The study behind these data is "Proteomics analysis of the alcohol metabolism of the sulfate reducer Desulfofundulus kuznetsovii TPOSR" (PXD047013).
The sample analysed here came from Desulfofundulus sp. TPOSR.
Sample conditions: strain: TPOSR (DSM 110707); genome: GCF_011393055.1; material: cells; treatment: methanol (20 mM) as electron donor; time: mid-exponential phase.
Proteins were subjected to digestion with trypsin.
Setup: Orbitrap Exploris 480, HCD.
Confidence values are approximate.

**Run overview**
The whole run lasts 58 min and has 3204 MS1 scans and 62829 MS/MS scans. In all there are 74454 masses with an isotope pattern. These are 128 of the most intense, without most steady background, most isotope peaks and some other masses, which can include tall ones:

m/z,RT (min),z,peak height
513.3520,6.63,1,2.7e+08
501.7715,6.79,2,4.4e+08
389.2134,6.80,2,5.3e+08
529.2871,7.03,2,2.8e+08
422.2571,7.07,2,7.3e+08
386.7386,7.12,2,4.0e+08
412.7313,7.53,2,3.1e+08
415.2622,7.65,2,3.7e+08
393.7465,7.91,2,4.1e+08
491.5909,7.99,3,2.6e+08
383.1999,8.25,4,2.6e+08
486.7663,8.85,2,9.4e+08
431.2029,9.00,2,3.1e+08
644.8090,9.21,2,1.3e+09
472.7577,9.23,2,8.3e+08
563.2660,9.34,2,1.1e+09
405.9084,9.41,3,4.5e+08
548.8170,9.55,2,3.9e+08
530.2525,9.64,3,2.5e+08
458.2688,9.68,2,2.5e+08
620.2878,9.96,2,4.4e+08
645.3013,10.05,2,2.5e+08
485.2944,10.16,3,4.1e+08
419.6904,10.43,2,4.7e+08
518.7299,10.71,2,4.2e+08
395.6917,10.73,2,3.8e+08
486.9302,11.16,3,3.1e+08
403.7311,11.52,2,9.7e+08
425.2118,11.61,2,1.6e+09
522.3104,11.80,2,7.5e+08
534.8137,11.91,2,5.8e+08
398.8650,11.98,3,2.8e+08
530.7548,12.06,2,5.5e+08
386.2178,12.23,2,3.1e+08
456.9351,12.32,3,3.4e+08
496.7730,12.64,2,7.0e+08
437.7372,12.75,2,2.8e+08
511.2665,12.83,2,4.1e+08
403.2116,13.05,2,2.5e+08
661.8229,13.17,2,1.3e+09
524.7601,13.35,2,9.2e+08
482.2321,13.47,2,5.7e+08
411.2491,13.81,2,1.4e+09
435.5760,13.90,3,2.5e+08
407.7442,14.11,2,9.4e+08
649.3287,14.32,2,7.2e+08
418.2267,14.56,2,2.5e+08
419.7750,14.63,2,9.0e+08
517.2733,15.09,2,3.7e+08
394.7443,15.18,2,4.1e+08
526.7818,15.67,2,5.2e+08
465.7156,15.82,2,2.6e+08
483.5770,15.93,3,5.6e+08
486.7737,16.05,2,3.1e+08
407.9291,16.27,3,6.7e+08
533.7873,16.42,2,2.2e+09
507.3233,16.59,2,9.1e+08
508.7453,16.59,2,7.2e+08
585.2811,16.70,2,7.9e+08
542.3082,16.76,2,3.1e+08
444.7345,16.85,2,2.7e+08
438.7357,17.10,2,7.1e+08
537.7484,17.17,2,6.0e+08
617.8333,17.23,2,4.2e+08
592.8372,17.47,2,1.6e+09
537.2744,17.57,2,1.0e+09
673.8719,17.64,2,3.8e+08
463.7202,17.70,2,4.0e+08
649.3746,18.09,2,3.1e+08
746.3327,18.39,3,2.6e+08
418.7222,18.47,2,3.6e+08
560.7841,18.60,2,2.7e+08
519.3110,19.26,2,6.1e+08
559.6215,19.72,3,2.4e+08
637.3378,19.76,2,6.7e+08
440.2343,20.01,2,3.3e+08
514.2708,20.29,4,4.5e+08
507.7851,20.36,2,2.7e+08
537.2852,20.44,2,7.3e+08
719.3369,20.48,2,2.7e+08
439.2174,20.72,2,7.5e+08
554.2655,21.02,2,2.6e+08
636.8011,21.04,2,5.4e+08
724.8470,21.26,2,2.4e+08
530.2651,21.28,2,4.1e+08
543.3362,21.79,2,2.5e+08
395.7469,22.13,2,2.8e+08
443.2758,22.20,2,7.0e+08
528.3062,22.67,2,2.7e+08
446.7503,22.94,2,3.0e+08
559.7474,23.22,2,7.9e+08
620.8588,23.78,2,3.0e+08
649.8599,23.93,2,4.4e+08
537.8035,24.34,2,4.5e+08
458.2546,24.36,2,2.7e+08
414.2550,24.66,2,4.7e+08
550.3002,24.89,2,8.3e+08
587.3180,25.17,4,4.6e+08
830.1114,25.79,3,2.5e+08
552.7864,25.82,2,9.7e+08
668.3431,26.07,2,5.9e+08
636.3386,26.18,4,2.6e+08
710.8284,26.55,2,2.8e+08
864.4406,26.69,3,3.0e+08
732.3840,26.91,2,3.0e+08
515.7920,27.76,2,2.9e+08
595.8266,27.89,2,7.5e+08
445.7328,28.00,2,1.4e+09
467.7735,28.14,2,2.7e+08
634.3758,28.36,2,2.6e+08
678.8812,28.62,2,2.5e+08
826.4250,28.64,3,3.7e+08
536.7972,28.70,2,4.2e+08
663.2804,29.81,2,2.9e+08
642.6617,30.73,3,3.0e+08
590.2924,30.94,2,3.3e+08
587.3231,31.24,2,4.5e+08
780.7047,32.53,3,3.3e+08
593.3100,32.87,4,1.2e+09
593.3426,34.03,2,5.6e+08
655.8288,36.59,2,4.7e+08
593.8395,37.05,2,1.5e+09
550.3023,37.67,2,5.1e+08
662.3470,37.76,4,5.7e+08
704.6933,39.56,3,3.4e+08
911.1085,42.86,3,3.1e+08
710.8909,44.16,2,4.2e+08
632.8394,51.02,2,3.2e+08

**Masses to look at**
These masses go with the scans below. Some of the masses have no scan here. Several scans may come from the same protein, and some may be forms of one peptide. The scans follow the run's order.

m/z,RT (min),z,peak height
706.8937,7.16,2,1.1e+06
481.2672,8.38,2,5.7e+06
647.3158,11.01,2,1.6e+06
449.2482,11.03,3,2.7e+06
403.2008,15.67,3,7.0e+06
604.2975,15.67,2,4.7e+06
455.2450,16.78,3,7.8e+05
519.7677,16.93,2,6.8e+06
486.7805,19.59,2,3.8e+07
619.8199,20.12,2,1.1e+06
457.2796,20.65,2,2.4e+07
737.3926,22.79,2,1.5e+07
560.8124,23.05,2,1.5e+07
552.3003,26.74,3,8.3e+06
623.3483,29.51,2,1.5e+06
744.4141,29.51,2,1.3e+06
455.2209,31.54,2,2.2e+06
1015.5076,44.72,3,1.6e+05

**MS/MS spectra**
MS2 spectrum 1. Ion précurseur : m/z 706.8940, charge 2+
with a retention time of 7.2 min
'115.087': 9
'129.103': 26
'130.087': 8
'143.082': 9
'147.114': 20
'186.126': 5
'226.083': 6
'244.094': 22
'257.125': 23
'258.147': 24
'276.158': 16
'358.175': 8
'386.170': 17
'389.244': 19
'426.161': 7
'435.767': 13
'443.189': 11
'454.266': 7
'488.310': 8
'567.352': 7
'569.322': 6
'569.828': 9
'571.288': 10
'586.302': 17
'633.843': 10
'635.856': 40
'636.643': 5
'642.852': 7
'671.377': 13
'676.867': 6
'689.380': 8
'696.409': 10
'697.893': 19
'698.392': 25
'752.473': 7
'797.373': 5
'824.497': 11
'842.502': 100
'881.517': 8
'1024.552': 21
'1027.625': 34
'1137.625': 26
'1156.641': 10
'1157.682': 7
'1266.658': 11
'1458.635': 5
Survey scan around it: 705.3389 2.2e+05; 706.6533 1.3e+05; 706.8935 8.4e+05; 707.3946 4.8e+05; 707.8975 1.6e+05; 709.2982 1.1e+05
Candidate sequences:
* AANEGKPEKVIEK	99%
Labelled peaks:
| m/z | ion |
|---|---|
| 115.087 | a2 |
| 129.103 | y1-H2O |
| 130.087 | y1-NH3 |
| 143.082 | b2 |
| 147.114 | y1 |
| 186.126 | GK internal |
| 226.083 | NE-H2O internal |
| 244.094 | NE internal |
| 257.125 | b3 |
| 258.147 | y2-H2O |
| 276.158 | y2 |
| 358.175 | a4 |
| 386.170 | b4 |
| 389.244 | y3 |
| 426.161 | b5-NH3 |
| 443.189 | b5 |
| 454.266 | PEKV internal |
| 488.310 | y4 |
| 567.352 | PEKVI internal |
| 569.322 | b11^2 |
| 569.828 | y10-H2O^2 |
| 571.288 | b6 |
| 633.843 | b12^2 |
| 635.856 | y11^2 |
| 671.377 | y12^2 |
| 697.893 | precursor-H2O^2 |
| 698.392 | precursor-NH3^2 |
| 797.373 | b8 |
| 824.497 | y7-H2O |
| 842.502 | y7 |
| 1024.552 | b10 |
| 1027.625 | y9 |
| 1137.625 | b11 |
| 1266.658 | b12 |

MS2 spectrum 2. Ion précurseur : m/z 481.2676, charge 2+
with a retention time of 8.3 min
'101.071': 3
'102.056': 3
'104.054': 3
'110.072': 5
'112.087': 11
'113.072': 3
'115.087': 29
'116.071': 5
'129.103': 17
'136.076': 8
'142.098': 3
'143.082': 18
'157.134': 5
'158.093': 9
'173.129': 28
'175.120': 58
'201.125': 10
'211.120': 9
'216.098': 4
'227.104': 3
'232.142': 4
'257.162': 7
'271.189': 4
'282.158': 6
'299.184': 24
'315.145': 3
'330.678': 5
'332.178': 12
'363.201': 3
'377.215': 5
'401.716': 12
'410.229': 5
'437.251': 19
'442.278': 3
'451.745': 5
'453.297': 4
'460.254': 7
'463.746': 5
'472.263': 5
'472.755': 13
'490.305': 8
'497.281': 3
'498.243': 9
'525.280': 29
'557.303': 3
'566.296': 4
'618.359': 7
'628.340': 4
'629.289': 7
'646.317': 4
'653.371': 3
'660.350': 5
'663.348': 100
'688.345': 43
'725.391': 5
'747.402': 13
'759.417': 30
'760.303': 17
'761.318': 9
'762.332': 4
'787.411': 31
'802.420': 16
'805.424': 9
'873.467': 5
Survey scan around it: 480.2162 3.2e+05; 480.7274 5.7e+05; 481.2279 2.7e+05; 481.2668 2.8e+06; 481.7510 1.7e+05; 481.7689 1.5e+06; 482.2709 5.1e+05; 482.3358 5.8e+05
Candidate sequences:
* AARPEYVR	99%
Labelled peaks:
| m/z | ion |
|---|---|
| 102.056 | imm(E) |
| 112.087 | imm(R-NH3) |
| 115.087 | a2 |
| 136.076 | imm(Y) |
| 143.082 | b2 |
| 158.093 | y1-NH3 |
| 175.120 | y1 |
| 227.104 | PE internal |
| 257.162 | y2-NH3 |
| 271.189 | a3 |
| 282.158 | b3-NH3 |
| 299.184 | b3 |
| 332.178 | y5^2 |
| 401.716 | y6-NH3^2 |
| 410.229 | y6^2 |
| 437.251 | y3 |
| 472.263 | precursor-H2O^2 |
| 472.755 | precursor-NH3^2 |
| 525.280 | b5 |
| 566.296 | y4 |
| 646.317 | y5-NH3 |
| 660.350 | a6 |
| 663.348 | y5 |
| 688.345 | b6 |
| 759.417 | a7 |
| 787.411 | b7 |
| 802.420 | y6-NH3 |
| 873.467 | y7-NH3 |

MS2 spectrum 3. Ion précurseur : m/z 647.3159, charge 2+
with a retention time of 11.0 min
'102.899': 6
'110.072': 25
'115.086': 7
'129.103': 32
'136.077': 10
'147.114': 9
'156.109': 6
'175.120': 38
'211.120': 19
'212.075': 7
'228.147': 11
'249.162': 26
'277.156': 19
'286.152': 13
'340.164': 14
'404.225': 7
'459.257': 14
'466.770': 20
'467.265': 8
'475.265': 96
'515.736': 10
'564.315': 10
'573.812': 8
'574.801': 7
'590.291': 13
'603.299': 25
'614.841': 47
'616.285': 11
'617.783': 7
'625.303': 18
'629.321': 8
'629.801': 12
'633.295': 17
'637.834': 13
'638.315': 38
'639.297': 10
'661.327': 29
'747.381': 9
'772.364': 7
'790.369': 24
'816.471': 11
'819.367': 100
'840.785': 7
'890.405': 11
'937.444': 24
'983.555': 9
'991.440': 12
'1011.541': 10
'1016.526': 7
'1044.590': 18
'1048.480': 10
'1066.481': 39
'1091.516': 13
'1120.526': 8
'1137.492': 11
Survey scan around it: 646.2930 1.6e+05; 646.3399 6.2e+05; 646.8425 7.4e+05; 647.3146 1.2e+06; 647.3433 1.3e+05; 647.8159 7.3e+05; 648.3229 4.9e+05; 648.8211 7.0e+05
Candidate sequences:
* AREFEADATGAR	99%
Labelled peaks:
| m/z | ion |
|---|---|
| 175.120 | y1 |
| 211.120 | b2-NH3 |
| 228.147 | b2 |
| 286.152 | y3-NH3 |
| 340.164 | b3-NH3 |
| 404.225 | y4 |
| 475.265 | y5 |
| 515.736 | b10-H2O^2 |
| 590.291 | y6 |
| 616.285 | b5-NH3 |
| 633.295 | b5 |
| 638.315 | precursor-H2O^2 |
| 661.327 | y7 |
| 772.364 | y8-H2O |
| 790.369 | y8 |
| 819.367 | b7 |
| 890.405 | b8 |
| 937.444 | y9 |
| 991.440 | b9 |
| 1048.480 | b10 |
| 1066.481 | y10 |

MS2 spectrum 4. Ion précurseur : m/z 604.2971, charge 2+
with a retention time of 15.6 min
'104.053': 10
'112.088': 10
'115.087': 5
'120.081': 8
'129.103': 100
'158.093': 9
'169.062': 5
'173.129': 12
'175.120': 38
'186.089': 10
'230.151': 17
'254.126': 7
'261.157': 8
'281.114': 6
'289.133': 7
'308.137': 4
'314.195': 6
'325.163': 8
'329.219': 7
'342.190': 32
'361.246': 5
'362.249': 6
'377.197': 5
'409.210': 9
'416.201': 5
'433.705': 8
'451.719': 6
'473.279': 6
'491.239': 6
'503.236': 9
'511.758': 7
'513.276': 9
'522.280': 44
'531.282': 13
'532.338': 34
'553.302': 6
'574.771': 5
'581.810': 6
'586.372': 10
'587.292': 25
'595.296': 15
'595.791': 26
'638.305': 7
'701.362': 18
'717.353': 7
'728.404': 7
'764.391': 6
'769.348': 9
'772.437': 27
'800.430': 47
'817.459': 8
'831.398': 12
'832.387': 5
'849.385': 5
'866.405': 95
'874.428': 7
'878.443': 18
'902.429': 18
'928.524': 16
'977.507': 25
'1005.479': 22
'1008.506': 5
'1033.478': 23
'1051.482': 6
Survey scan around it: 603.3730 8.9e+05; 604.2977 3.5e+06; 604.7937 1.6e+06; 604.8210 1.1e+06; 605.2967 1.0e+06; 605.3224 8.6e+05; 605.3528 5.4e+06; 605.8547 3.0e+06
Candidate sequences:
* ANRPMFNAMR	99%
Labelled peaks:
| m/z | ion |
|---|---|
| 104.053 | imm(M) |
| 112.088 | imm(R-NH3) |
| 120.081 | imm(F) |
| 158.093 | a2 |
| 169.062 | b2-NH3 |
| 175.120 | y1 |
| 186.089 | b2 |
| 289.133 | y2-NH3 |
| 314.195 | a3 |
| 325.163 | b3-NH3 |
| 342.190 | b3 |
| 377.197 | y3 |
| 416.201 | b7^2 |
| 433.705 | y7^2 |
| 451.719 | b8^2 |
| 491.239 | y4 |
| 503.236 | y8-NH3^2 |
| 511.758 | y8^2 |
| 595.296 | precursor-H2O^2 |
| 595.791 | precursor-NH3^2 |
| 638.305 | y5 |
| 717.353 | b6 |
| 769.348 | y6 |
| 831.398 | b7 |
| 849.385 | y7-NH3 |
| 866.405 | y7 |
| 902.429 | b8 |
| 1005.479 | y8-NH3 |
| 1033.478 | b9 |

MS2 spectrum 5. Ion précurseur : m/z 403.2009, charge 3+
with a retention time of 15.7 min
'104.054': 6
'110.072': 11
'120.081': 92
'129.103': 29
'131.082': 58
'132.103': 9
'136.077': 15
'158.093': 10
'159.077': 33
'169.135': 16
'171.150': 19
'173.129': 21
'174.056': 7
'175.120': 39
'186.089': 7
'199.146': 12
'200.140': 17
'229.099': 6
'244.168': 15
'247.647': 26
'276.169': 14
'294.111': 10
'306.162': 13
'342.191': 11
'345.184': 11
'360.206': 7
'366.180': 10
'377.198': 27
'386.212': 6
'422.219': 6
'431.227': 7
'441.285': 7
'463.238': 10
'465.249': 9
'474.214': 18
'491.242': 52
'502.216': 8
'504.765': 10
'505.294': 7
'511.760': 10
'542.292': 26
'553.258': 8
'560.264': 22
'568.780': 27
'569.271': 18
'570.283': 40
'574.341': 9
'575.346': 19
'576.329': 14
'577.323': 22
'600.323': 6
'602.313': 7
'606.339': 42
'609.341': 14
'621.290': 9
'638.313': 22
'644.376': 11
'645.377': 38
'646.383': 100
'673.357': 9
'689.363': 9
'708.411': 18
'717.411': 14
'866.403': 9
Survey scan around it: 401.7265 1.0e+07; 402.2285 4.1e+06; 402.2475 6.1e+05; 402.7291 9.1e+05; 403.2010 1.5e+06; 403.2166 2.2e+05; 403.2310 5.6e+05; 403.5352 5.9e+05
Same neutral mass as scan 4, in a different charge state and at about the same time. Shared peaks include scan 4's b2, b3, y1, y3, y4, y5, y7 and y8^2.
Candidate sequences:
* ANRPMFNAMR	99%
Labelled peaks:
| m/z | ion |
|---|---|
| 104.054 | imm(M) |
| 120.081 | imm(F) |
| 158.093 | a2 |
| 175.120 | y1 |
| 186.089 | b2 |
| 306.162 | y2 |
| 342.191 | b3 |
| 377.198 | y3 |
| 422.219 | b4-NH3 |
| 474.214 | y4-NH3 |
| 491.242 | y4 |
| 511.760 | y8^2 |
| 542.292 | a5 |
| 553.258 | b5-NH3 |
| 560.264 | y9-NH3^2 |
| 568.780 | y9^2 |
| 570.283 | b5 |
| 621.290 | y5-NH3 |
| 638.313 | y5 |
| 866.403 | y7 |

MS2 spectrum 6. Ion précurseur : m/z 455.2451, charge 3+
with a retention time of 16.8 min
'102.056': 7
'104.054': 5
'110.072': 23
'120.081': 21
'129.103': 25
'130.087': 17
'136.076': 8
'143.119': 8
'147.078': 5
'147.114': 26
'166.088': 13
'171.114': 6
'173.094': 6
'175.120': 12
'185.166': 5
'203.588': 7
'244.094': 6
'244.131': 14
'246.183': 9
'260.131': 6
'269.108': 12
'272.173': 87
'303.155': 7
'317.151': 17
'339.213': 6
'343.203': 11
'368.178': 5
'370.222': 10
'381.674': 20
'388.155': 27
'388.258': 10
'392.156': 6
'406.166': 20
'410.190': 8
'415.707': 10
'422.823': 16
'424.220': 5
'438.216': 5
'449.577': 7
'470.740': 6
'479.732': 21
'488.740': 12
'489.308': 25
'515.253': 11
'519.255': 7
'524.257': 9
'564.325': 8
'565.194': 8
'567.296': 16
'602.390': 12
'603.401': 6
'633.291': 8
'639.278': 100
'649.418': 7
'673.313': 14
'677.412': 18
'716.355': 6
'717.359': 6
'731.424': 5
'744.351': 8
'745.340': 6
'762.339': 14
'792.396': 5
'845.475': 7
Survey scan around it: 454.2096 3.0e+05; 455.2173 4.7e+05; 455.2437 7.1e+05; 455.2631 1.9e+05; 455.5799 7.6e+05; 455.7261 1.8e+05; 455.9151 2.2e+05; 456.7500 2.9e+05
Candidate sequences:
* HMHLNEITAAVK	99%
Labelled peaks:
| m/z | ion |
|---|---|
| 102.056 | imm(E) |
| 104.054 | imm(M) |
| 110.072 | imm(H) |
| 129.103 | y1-H2O |
| 130.087 | y1-NH3 |
| 147.114 | y1 |
| 203.588 | b3^2 |
| 244.131 | TAA internal |
| 246.183 | y2 |
| 260.131 | b4^2 |
| 269.108 | b2 |
| 317.151 | b5^2 |
| 381.674 | b6^2 |
| 388.155 | b3-H2O |
| 388.258 | y4 |
| 406.166 | b3 |
| 438.216 | b7^2 |
| 449.577 | precursor-NH3^3 |
| 479.732 | b8-H2O^2 |
| 488.740 | b8^2 |
| 489.308 | y5 |
| 515.253 | b9-H2O^2 |
| 519.255 | b4 |
| 524.257 | b9^2 |
| 602.390 | y6 |
| 633.291 | b5 |
| 731.424 | y7 |
| 762.339 | b6 |
| 845.475 | y8 |

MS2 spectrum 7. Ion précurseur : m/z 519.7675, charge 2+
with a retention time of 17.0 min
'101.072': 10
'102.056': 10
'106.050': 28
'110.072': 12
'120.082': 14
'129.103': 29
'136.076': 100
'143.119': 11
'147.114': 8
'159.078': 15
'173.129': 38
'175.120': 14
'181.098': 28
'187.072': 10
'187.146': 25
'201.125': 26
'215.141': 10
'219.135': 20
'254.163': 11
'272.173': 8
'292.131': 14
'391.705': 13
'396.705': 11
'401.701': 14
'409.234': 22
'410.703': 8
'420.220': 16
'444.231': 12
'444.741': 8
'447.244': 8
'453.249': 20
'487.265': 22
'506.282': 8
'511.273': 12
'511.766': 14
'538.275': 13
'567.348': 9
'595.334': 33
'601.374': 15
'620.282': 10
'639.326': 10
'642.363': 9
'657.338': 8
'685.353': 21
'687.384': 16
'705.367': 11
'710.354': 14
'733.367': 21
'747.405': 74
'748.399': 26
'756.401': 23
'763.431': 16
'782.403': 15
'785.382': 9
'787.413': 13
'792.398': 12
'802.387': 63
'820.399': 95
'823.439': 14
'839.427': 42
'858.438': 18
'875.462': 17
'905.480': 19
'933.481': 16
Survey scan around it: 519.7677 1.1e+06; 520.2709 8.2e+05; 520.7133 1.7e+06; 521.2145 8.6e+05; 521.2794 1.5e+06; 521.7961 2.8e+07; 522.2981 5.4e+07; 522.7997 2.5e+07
Candidate sequences:
* YQGRDLSLS	99%
Labelled peaks:
| m/z | ion |
|---|---|
| 101.072 | imm(Q) |
| 106.050 | y1 |
| 136.076 | imm(Y) |
| 201.125 | y2-H2O |
| 219.135 | y2 |
| 292.131 | b2 |
| 401.701 | b7-H2O^2 |
| 410.703 | b7^2 |
| 620.282 | b5 |
| 705.367 | a6 |
| 733.367 | b6 |
| 747.405 | y7 |
| 802.387 | b7-H2O |
| 820.399 | b7 |
| 858.438 | y8-NH3 |
| 875.462 | y8 |
| 933.481 | b8 |

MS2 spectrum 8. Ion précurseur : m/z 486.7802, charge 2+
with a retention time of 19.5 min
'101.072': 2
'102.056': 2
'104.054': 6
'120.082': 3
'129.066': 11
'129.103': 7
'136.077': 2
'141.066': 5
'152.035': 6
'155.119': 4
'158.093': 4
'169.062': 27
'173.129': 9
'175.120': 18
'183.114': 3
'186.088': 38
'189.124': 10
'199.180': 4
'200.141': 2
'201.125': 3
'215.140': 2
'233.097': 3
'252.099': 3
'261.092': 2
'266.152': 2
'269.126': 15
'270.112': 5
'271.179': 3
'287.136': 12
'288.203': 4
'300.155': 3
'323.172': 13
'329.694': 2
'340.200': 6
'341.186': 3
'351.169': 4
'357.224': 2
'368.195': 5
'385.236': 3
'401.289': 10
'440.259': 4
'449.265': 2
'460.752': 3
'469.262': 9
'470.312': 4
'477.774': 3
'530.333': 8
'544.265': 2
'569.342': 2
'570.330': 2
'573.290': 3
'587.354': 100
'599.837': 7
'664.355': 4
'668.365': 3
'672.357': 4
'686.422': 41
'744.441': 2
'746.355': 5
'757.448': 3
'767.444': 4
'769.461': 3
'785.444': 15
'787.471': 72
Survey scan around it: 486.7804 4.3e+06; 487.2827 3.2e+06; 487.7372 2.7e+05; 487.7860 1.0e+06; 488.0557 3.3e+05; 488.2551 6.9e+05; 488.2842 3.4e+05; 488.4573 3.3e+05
Candidate sequences:
* GQTVGELIR	99%
Labelled peaks:
| m/z | ion |
|---|---|
| 101.072 | imm(Q) |
| 102.056 | imm(E) |
| 158.093 | a2 |
| 169.062 | b2-NH3 |
| 173.129 | TV-CO internal |
| 175.120 | y1 |
| 183.114 | TV-H2O internal |
| 186.088 | b2 |
| 201.125 | TV internal |
| 269.126 | b3-H2O |
| 270.112 | b3-NH3 |
| 271.179 | y2-NH3 |
| 287.136 | b3 |
| 288.203 | y2 |
| 300.155 | GEL internal |
| 368.195 | b4-H2O |
| 385.236 | y7-H2O^2 |
| 401.289 | y3 |
| 449.265 | y8-H2O^2 |
| 477.774 | precursor-H2O^2 |
| 530.333 | y4 |
| 569.342 | y5-H2O |
| 570.330 | y5-NH3 |
| 587.354 | y5 |
| 686.422 | y6 |
| 769.461 | y7-H2O |
| 787.471 | y7 |

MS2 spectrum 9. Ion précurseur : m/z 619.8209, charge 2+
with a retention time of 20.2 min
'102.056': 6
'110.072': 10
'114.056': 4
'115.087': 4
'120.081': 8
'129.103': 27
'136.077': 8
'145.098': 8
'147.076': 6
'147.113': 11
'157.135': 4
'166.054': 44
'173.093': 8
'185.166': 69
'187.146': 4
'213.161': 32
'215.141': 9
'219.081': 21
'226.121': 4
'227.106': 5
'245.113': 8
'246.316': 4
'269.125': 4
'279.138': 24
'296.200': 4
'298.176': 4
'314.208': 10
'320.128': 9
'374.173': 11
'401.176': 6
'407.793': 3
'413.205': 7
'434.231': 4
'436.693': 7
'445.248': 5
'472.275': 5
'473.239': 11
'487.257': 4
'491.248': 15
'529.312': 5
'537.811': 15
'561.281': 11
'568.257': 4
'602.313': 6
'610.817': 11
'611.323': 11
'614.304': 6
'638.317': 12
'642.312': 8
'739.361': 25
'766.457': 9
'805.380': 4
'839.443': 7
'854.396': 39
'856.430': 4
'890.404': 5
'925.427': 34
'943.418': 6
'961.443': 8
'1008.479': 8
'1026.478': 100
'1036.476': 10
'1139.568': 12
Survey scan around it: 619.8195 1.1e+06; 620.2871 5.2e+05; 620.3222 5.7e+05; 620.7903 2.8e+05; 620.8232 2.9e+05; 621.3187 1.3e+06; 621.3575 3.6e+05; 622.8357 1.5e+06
Candidate sequences:
* VLTADTFGTGEK	99%
Labelled peaks:
| m/z | ion |
|---|---|
| 102.056 | imm(E) |
| 120.081 | imm(F) |
| 129.103 | y1-H2O |
| 145.098 | TA-CO internal |
| 147.113 | y1 |
| 173.093 | TA internal |
| 185.166 | a2 |
| 187.146 | LT-CO internal |
| 213.161 | b2 |
| 215.141 | LT internal |
| 296.200 | b3-H2O |
| 314.208 | b3 |
| 434.231 | y4 |
| 473.239 | y5-H2O |
| 491.248 | y5 |
| 561.281 | y11-H2O^2 |
| 610.817 | precursor-H2O^2 |
| 611.323 | precursor-H2O^2 isotope |
| 638.317 | y6 |
| 739.361 | y7 |
| 854.396 | y8 |
| 925.427 | y9 |
| 1008.479 | y10-H2O |
| 1026.478 | y10 |
| 1139.568 | y11 |

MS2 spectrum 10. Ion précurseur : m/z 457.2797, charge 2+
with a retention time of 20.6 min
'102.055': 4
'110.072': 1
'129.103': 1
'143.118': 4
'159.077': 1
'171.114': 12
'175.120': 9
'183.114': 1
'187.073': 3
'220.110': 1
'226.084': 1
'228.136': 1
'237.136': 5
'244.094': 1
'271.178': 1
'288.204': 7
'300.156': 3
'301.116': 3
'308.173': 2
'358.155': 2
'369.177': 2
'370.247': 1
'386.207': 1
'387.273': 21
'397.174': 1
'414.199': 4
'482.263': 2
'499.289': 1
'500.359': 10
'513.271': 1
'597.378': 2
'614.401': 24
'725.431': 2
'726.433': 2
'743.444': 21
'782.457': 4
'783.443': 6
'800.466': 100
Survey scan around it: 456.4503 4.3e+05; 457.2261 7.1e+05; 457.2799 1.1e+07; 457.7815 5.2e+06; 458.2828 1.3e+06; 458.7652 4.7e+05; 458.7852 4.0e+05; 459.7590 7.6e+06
Candidate sequences:
* IGENIVIR	99%
Labelled peaks:
| m/z | ion |
|---|---|
| 102.055 | imm(E) |
| 143.118 | a2 |
| 159.077 | GE-CO internal |
| 171.114 | b2 |
| 175.120 | y1 |
| 187.073 | GE internal |
| 226.084 | EN-H2O internal |
| 228.136 | NI internal |
| 244.094 | EN internal |
| 271.178 | y2-NH3 |
| 288.204 | y2 |
| 300.156 | b3 |
| 301.116 | GEN internal |
| 370.247 | y3-NH3 |
| 386.207 | a4 |
| 387.273 | y3 |
| 397.174 | b4-NH3 |
| 414.199 | b4 |
| 500.359 | y4 |
| 597.378 | y5-NH3 |
| 614.401 | y5 |
| 725.431 | y6-H2O |
| 743.444 | y6 |
| 782.457 | y7-H2O |
| 783.443 | y7-NH3 |
| 800.466 | y7 |

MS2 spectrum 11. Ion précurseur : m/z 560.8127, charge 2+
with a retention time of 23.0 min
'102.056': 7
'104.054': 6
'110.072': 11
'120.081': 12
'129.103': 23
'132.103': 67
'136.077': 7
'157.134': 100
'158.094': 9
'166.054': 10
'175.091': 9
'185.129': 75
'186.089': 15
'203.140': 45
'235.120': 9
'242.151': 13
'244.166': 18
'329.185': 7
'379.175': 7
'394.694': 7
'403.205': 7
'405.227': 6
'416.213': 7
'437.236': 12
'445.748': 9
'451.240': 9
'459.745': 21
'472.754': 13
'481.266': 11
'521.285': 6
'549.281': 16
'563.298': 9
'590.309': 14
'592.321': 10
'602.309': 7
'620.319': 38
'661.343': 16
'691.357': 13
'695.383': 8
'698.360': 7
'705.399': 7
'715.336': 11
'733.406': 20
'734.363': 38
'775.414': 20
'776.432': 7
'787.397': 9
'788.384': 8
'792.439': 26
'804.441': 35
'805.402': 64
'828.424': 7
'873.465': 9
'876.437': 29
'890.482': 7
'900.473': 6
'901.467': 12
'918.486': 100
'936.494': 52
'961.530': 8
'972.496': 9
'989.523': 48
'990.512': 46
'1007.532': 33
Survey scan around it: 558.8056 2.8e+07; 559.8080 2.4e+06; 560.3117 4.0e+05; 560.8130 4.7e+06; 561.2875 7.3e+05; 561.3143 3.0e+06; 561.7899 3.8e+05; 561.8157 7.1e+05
Candidate sequences:
* LAGSPHGLANAL	99%
Labelled peaks:
| m/z | ion |
|---|---|
| 110.072 | imm(H) |
| 132.103 | y1 |
| 157.134 | a2 |
| 158.094 | AN-CO internal |
| 185.129 | b2 |
| 186.089 | AN internal |
| 203.140 | y2 |
| 235.120 | PH internal |
| 242.151 | b3 |
| 329.185 | b4 |
| 379.175 | GSPH internal |
| 405.227 | PHGL internal |
| 459.745 | b10^2 |
| 563.298 | b6 |
| 590.309 | PHGLAN internal |
| 592.321 | a7 |
| 602.309 | b7-H2O |
| 620.319 | b7 |
| 695.383 | y7 |
| 733.406 | b8 |
| 775.414 | y8-NH3 |
| 792.439 | y8 |
| 804.441 | b9 |
| 900.473 | b10-H2O |
| 918.486 | b10 |
| 936.494 | y10 |
| 961.530 | a11 |
| 972.496 | b11-NH3 |
| 989.523 | b11 |
| 990.512 | y11-NH3 |
| 1007.532 | y11 |

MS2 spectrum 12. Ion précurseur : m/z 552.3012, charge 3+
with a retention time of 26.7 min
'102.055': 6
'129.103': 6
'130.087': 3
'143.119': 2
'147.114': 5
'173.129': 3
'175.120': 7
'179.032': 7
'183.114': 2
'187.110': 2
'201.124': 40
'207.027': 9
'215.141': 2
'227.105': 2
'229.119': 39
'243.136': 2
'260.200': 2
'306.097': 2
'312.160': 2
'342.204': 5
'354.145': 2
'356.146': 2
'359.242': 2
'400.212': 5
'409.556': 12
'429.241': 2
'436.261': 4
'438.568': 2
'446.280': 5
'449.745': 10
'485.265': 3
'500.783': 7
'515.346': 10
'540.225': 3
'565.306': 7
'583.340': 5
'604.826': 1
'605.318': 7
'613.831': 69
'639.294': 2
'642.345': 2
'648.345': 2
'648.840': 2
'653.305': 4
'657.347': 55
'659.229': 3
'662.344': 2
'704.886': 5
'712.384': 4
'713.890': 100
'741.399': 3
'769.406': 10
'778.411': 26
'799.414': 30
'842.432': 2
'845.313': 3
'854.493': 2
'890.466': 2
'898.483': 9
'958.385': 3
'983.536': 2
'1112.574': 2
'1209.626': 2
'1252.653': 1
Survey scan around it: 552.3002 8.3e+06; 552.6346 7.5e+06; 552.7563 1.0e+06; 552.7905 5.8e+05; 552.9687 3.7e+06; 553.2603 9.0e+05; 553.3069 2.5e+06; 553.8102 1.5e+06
Candidate sequences:
* VELSPEEIQDRLAR	99%
Labelled peaks:
| m/z | ion |
|---|---|
| 102.055 | imm(E) |
| 175.120 | y1 |
| 201.124 | a2 |
| 215.141 | EL-CO internal |
| 227.105 | PE internal |
| 229.119 | b2 |
| 243.136 | EL internal |
| 342.204 | b3 |
| 356.146 | PEE internal |
| 359.242 | y3 |
| 429.241 | b4 |
| 436.261 | y7^2 |
| 438.568 | y11^3 |
| 500.783 | y8^2 |
| 515.346 | y4 |
| 565.306 | y9^2 |
| 604.826 | y10-H2O^2 |
| 605.318 | y10-NH3^2 |
| 613.831 | y10^2 |
| 648.345 | y11-H2O^2 |
| 648.840 | y11-NH3^2 |
| 657.347 | y11^2 |
| 704.886 | y12-H2O^2 |
| 713.890 | y12^2 |
| 741.399 | y6-NH3 |
| 769.406 | y13-H2O^2 |
| 778.411 | y13^2 |
| 854.493 | y7-NH3 |
| 983.536 | y8-NH3 |
| 1112.574 | y9-NH3 |
| 1209.626 | y10-NH3 |

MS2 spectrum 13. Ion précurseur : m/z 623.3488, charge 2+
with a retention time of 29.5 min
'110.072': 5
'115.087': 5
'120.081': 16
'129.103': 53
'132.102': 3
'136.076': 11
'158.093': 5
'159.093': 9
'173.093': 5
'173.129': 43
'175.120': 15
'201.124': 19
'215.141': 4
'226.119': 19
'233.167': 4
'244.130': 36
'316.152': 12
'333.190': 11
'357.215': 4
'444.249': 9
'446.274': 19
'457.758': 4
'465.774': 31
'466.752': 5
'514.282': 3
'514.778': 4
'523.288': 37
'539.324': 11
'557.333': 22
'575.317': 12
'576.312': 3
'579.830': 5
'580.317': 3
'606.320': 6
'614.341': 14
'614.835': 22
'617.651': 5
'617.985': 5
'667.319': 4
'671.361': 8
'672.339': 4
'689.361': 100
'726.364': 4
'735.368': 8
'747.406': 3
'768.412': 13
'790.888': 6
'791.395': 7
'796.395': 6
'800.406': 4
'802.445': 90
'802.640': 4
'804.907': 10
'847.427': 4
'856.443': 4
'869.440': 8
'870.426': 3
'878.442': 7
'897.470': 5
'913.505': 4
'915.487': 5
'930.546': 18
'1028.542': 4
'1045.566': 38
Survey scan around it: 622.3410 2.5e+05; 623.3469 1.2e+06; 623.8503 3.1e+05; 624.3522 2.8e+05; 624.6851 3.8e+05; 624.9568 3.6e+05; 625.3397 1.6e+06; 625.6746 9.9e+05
Candidate sequences:
* SLDKINEISAR	99%
Labelled peaks:
| m/z | ion |
|---|---|
| 158.093 | y1-NH3 |
| 173.129 | a2 |
| 175.120 | y1 |
| 201.124 | b2 |
| 244.130 | DK internal |
| 316.152 | b3 |
| 333.190 | y3 |
| 357.215 | LDK internal |
| 444.249 | b4 |
| 446.274 | y4 |
| 465.774 | y8^2 |
| 514.282 | y9-H2O^2 |
| 514.778 | y9-NH3^2 |
| 523.288 | y9^2 |
| 539.324 | b5-H2O |
| 557.333 | b5 |
| 575.317 | y5 |
| 579.830 | y10^2 |
| 614.341 | precursor-H2O^2 |
| 614.835 | precursor-NH3^2 |
| 672.339 | y6-NH3 |
| 689.361 | y6 |
| 802.445 | y7 |
| 913.505 | b8 |
| 930.546 | y8 |
| 1028.542 | y9-NH3 |
| 1045.566 | y9 |

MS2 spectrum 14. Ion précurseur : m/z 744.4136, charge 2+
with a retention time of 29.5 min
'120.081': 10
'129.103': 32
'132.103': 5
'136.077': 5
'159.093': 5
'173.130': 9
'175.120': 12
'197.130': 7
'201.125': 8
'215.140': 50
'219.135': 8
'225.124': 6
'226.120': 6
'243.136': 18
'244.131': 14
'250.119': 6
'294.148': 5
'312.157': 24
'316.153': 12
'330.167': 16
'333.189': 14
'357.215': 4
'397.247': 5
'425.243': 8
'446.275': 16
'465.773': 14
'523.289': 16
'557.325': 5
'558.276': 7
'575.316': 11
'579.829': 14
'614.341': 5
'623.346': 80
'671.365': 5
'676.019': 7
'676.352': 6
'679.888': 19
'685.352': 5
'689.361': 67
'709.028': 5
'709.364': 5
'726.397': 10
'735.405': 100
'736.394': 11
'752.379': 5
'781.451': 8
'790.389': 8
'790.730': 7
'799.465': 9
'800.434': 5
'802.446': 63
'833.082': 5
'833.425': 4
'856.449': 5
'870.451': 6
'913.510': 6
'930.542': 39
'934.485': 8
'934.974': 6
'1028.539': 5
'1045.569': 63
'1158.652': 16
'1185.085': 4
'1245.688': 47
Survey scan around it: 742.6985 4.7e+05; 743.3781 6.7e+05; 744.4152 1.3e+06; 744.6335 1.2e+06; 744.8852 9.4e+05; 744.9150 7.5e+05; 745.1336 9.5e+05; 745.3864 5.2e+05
Relative to scan 13, the neutral mass is about 242.13 Da heavier. The two peak together, so the shorter may have broken off the longer in the ion source. Shared peaks include that scan's y5, y6, y7, y8, y8^2, y9, y9^2 and y10^2. Shifted by that mass: scan 13's b3 to 558.276 (b5 here), b5 to 799.465 (b7 here).
Candidate sequences:
* EISLDKINEISAR	99%
Labelled peaks:
| m/z | ion |
|---|---|
| 173.130 | IS-CO internal |
| 175.120 | y1 |
| 201.125 | IS internal |
| 215.140 | a2 |
| 225.124 | b2-H2O |
| 243.136 | b2 |
| 244.131 | DK internal |
| 312.157 | b3-H2O |
| 316.153 | SLD internal |
| 330.167 | b3 |
| 333.189 | y3 |
| 357.215 | LDK internal |
| 425.243 | b4-H2O |
| 446.275 | y4 |
| 465.773 | y8^2 |
| 523.289 | y9^2 |
| 558.276 | b5 |
| 575.316 | y5 |
| 579.829 | y10^2 |
| 614.341 | y11-H2O^2 |
| 623.346 | y11^2 |
| 679.888 | y12^2 |
| 689.361 | y6 |
| 735.405 | precursor-H2O^2 |
| 781.451 | b7-H2O |
| 799.465 | b7 |
| 802.446 | y7 |
| 913.510 | b8 |
| 930.542 | y8 |
| 1028.539 | y9-NH3 |
| 1045.569 | y9 |
| 1158.652 | y10 |
| 1245.688 | y11 |

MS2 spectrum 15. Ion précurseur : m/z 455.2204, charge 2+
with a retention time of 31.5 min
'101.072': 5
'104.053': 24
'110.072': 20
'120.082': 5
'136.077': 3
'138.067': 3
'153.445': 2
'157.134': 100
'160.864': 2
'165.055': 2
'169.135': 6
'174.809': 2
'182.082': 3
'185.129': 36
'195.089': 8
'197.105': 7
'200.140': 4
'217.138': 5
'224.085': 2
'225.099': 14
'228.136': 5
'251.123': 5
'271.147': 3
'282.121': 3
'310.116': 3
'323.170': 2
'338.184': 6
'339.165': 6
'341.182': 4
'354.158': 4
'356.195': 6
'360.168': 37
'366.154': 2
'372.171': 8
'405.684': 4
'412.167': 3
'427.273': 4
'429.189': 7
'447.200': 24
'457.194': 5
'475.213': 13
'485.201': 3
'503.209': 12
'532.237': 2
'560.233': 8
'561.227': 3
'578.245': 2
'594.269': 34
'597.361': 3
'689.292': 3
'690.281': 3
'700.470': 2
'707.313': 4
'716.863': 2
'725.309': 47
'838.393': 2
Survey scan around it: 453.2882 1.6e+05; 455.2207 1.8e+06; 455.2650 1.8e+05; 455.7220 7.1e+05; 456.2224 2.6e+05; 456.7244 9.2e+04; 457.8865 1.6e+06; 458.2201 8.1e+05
Candidate sequences:
* ALMFSHGF	99%
Labelled peaks:
| m/z | ion |
|---|---|
| 104.053 | imm(M) |
| 110.072 | imm(H) |
| 120.082 | imm(F) |
| 157.134 | a2 |
| 185.129 | b2 |
| 195.089 | HG internal |
| 197.105 | SH-CO internal |
| 225.099 | SH internal |
| 282.121 | SHG internal |
| 354.158 | FSH-H2O internal |
| 360.168 | y3 |
| 372.171 | FSH internal |
| 429.189 | y4-H2O |
| 447.200 | y4 |
| 503.209 | MFSH internal |
| 594.269 | y5 |
| 725.309 | y6 |
| 838.393 | y7 |

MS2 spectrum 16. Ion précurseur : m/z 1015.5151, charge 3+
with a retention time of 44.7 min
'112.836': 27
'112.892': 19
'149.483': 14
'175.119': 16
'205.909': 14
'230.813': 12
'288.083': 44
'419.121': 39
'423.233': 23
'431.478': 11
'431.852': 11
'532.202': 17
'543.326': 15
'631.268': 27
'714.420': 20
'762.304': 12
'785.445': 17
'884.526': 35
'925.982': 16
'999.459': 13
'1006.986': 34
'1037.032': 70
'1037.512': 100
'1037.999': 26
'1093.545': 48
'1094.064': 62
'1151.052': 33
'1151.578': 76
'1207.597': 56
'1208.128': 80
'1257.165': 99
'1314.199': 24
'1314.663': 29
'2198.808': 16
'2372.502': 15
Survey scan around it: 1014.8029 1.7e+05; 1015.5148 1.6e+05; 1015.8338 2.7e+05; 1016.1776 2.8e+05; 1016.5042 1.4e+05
Candidate sequences:
* DGDMIVIDIPNYRLDVELSPEEIQDR	90%
Labelled peaks:
| m/z | ion |
|---|---|
| 175.119 | y1 |
| 288.083 | b3 |
| 419.121 | b4 |
| 532.202 | b5 |
| 631.268 | b6 |
| 1037.032 | y17^2 |
| 1093.545 | y18^2 |
| 1151.052 | y19^2 |
| 1207.597 | y20^2 |
| 1257.165 | y21^2 |
| 1314.663 | y11 |

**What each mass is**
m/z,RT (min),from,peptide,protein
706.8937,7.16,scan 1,AANEGKPEKVIEK,tsf
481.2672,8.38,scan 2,AARPEYVR,tsf
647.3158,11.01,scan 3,AREFEADATGAR,htpX
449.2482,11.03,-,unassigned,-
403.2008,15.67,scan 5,ANRPMFNAMR,a variant or close relative of ilvC
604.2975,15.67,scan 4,ANRPMFNAMR,a variant or close relative of ilvC
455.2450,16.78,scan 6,HMHLNEITAAVK,ilvD
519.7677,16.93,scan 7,YQGRDLSLS,ilvD
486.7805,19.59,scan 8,GQTVGELIR,ilvD
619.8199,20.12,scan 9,VLTADTFGTGEK,"ATPase, P-type (Transporting), HAD superfamily, subfamily IC (A0A1M6DFN2)"
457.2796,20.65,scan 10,IGENIVIR,tsf
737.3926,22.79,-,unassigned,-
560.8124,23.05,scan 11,LAGSPHGLANAL,htpX
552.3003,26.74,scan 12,VELSPEEIQDRLAR,ilvD
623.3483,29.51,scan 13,SLDKINEISAR,ilvD
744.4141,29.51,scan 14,EISLDKINEISAR,ilvD
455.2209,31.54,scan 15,ALMFSHGF,a variant or close relative of ilvC
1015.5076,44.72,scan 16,DGDMIVIDIPNYRLDVELSPEEIQDR,ilvD

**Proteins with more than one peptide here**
- Scans 1, 2 and 10: 3 peptides of Elongation factor Ts (tsf, A0A1M6B2X9, Desulfofundulus thermosubterraneus). These scans cover residues 104-111, 131-143 and 182-189 of its 217 residues.
- Scans 3 and 11: 2 peptides of Protease HtpX homolog (htpX, A0A1M6MHD0, Desulfofundulus thermosubterraneus). These scans cover residues 205-228 of its 281 residues.
- Scans 4, 5 and 15: 2 peptides of Ketol-acid reductoisomerase (NADP(+)) (ilvC, A0A1M6E5V0, Desulfofundulus thermosubterraneus) or of its close relatives.
- Scans 6, 7, 8, 12, 13, 14 and 16: 7 peptides of Dihydroxy-acid dehydratase (ilvD, A0A1M6E5L9, Desulfofundulus thermosubterraneus). These scans cover residues 47-58, 150-158, 284-296, 342-350 and 494-522 of its 552 residues.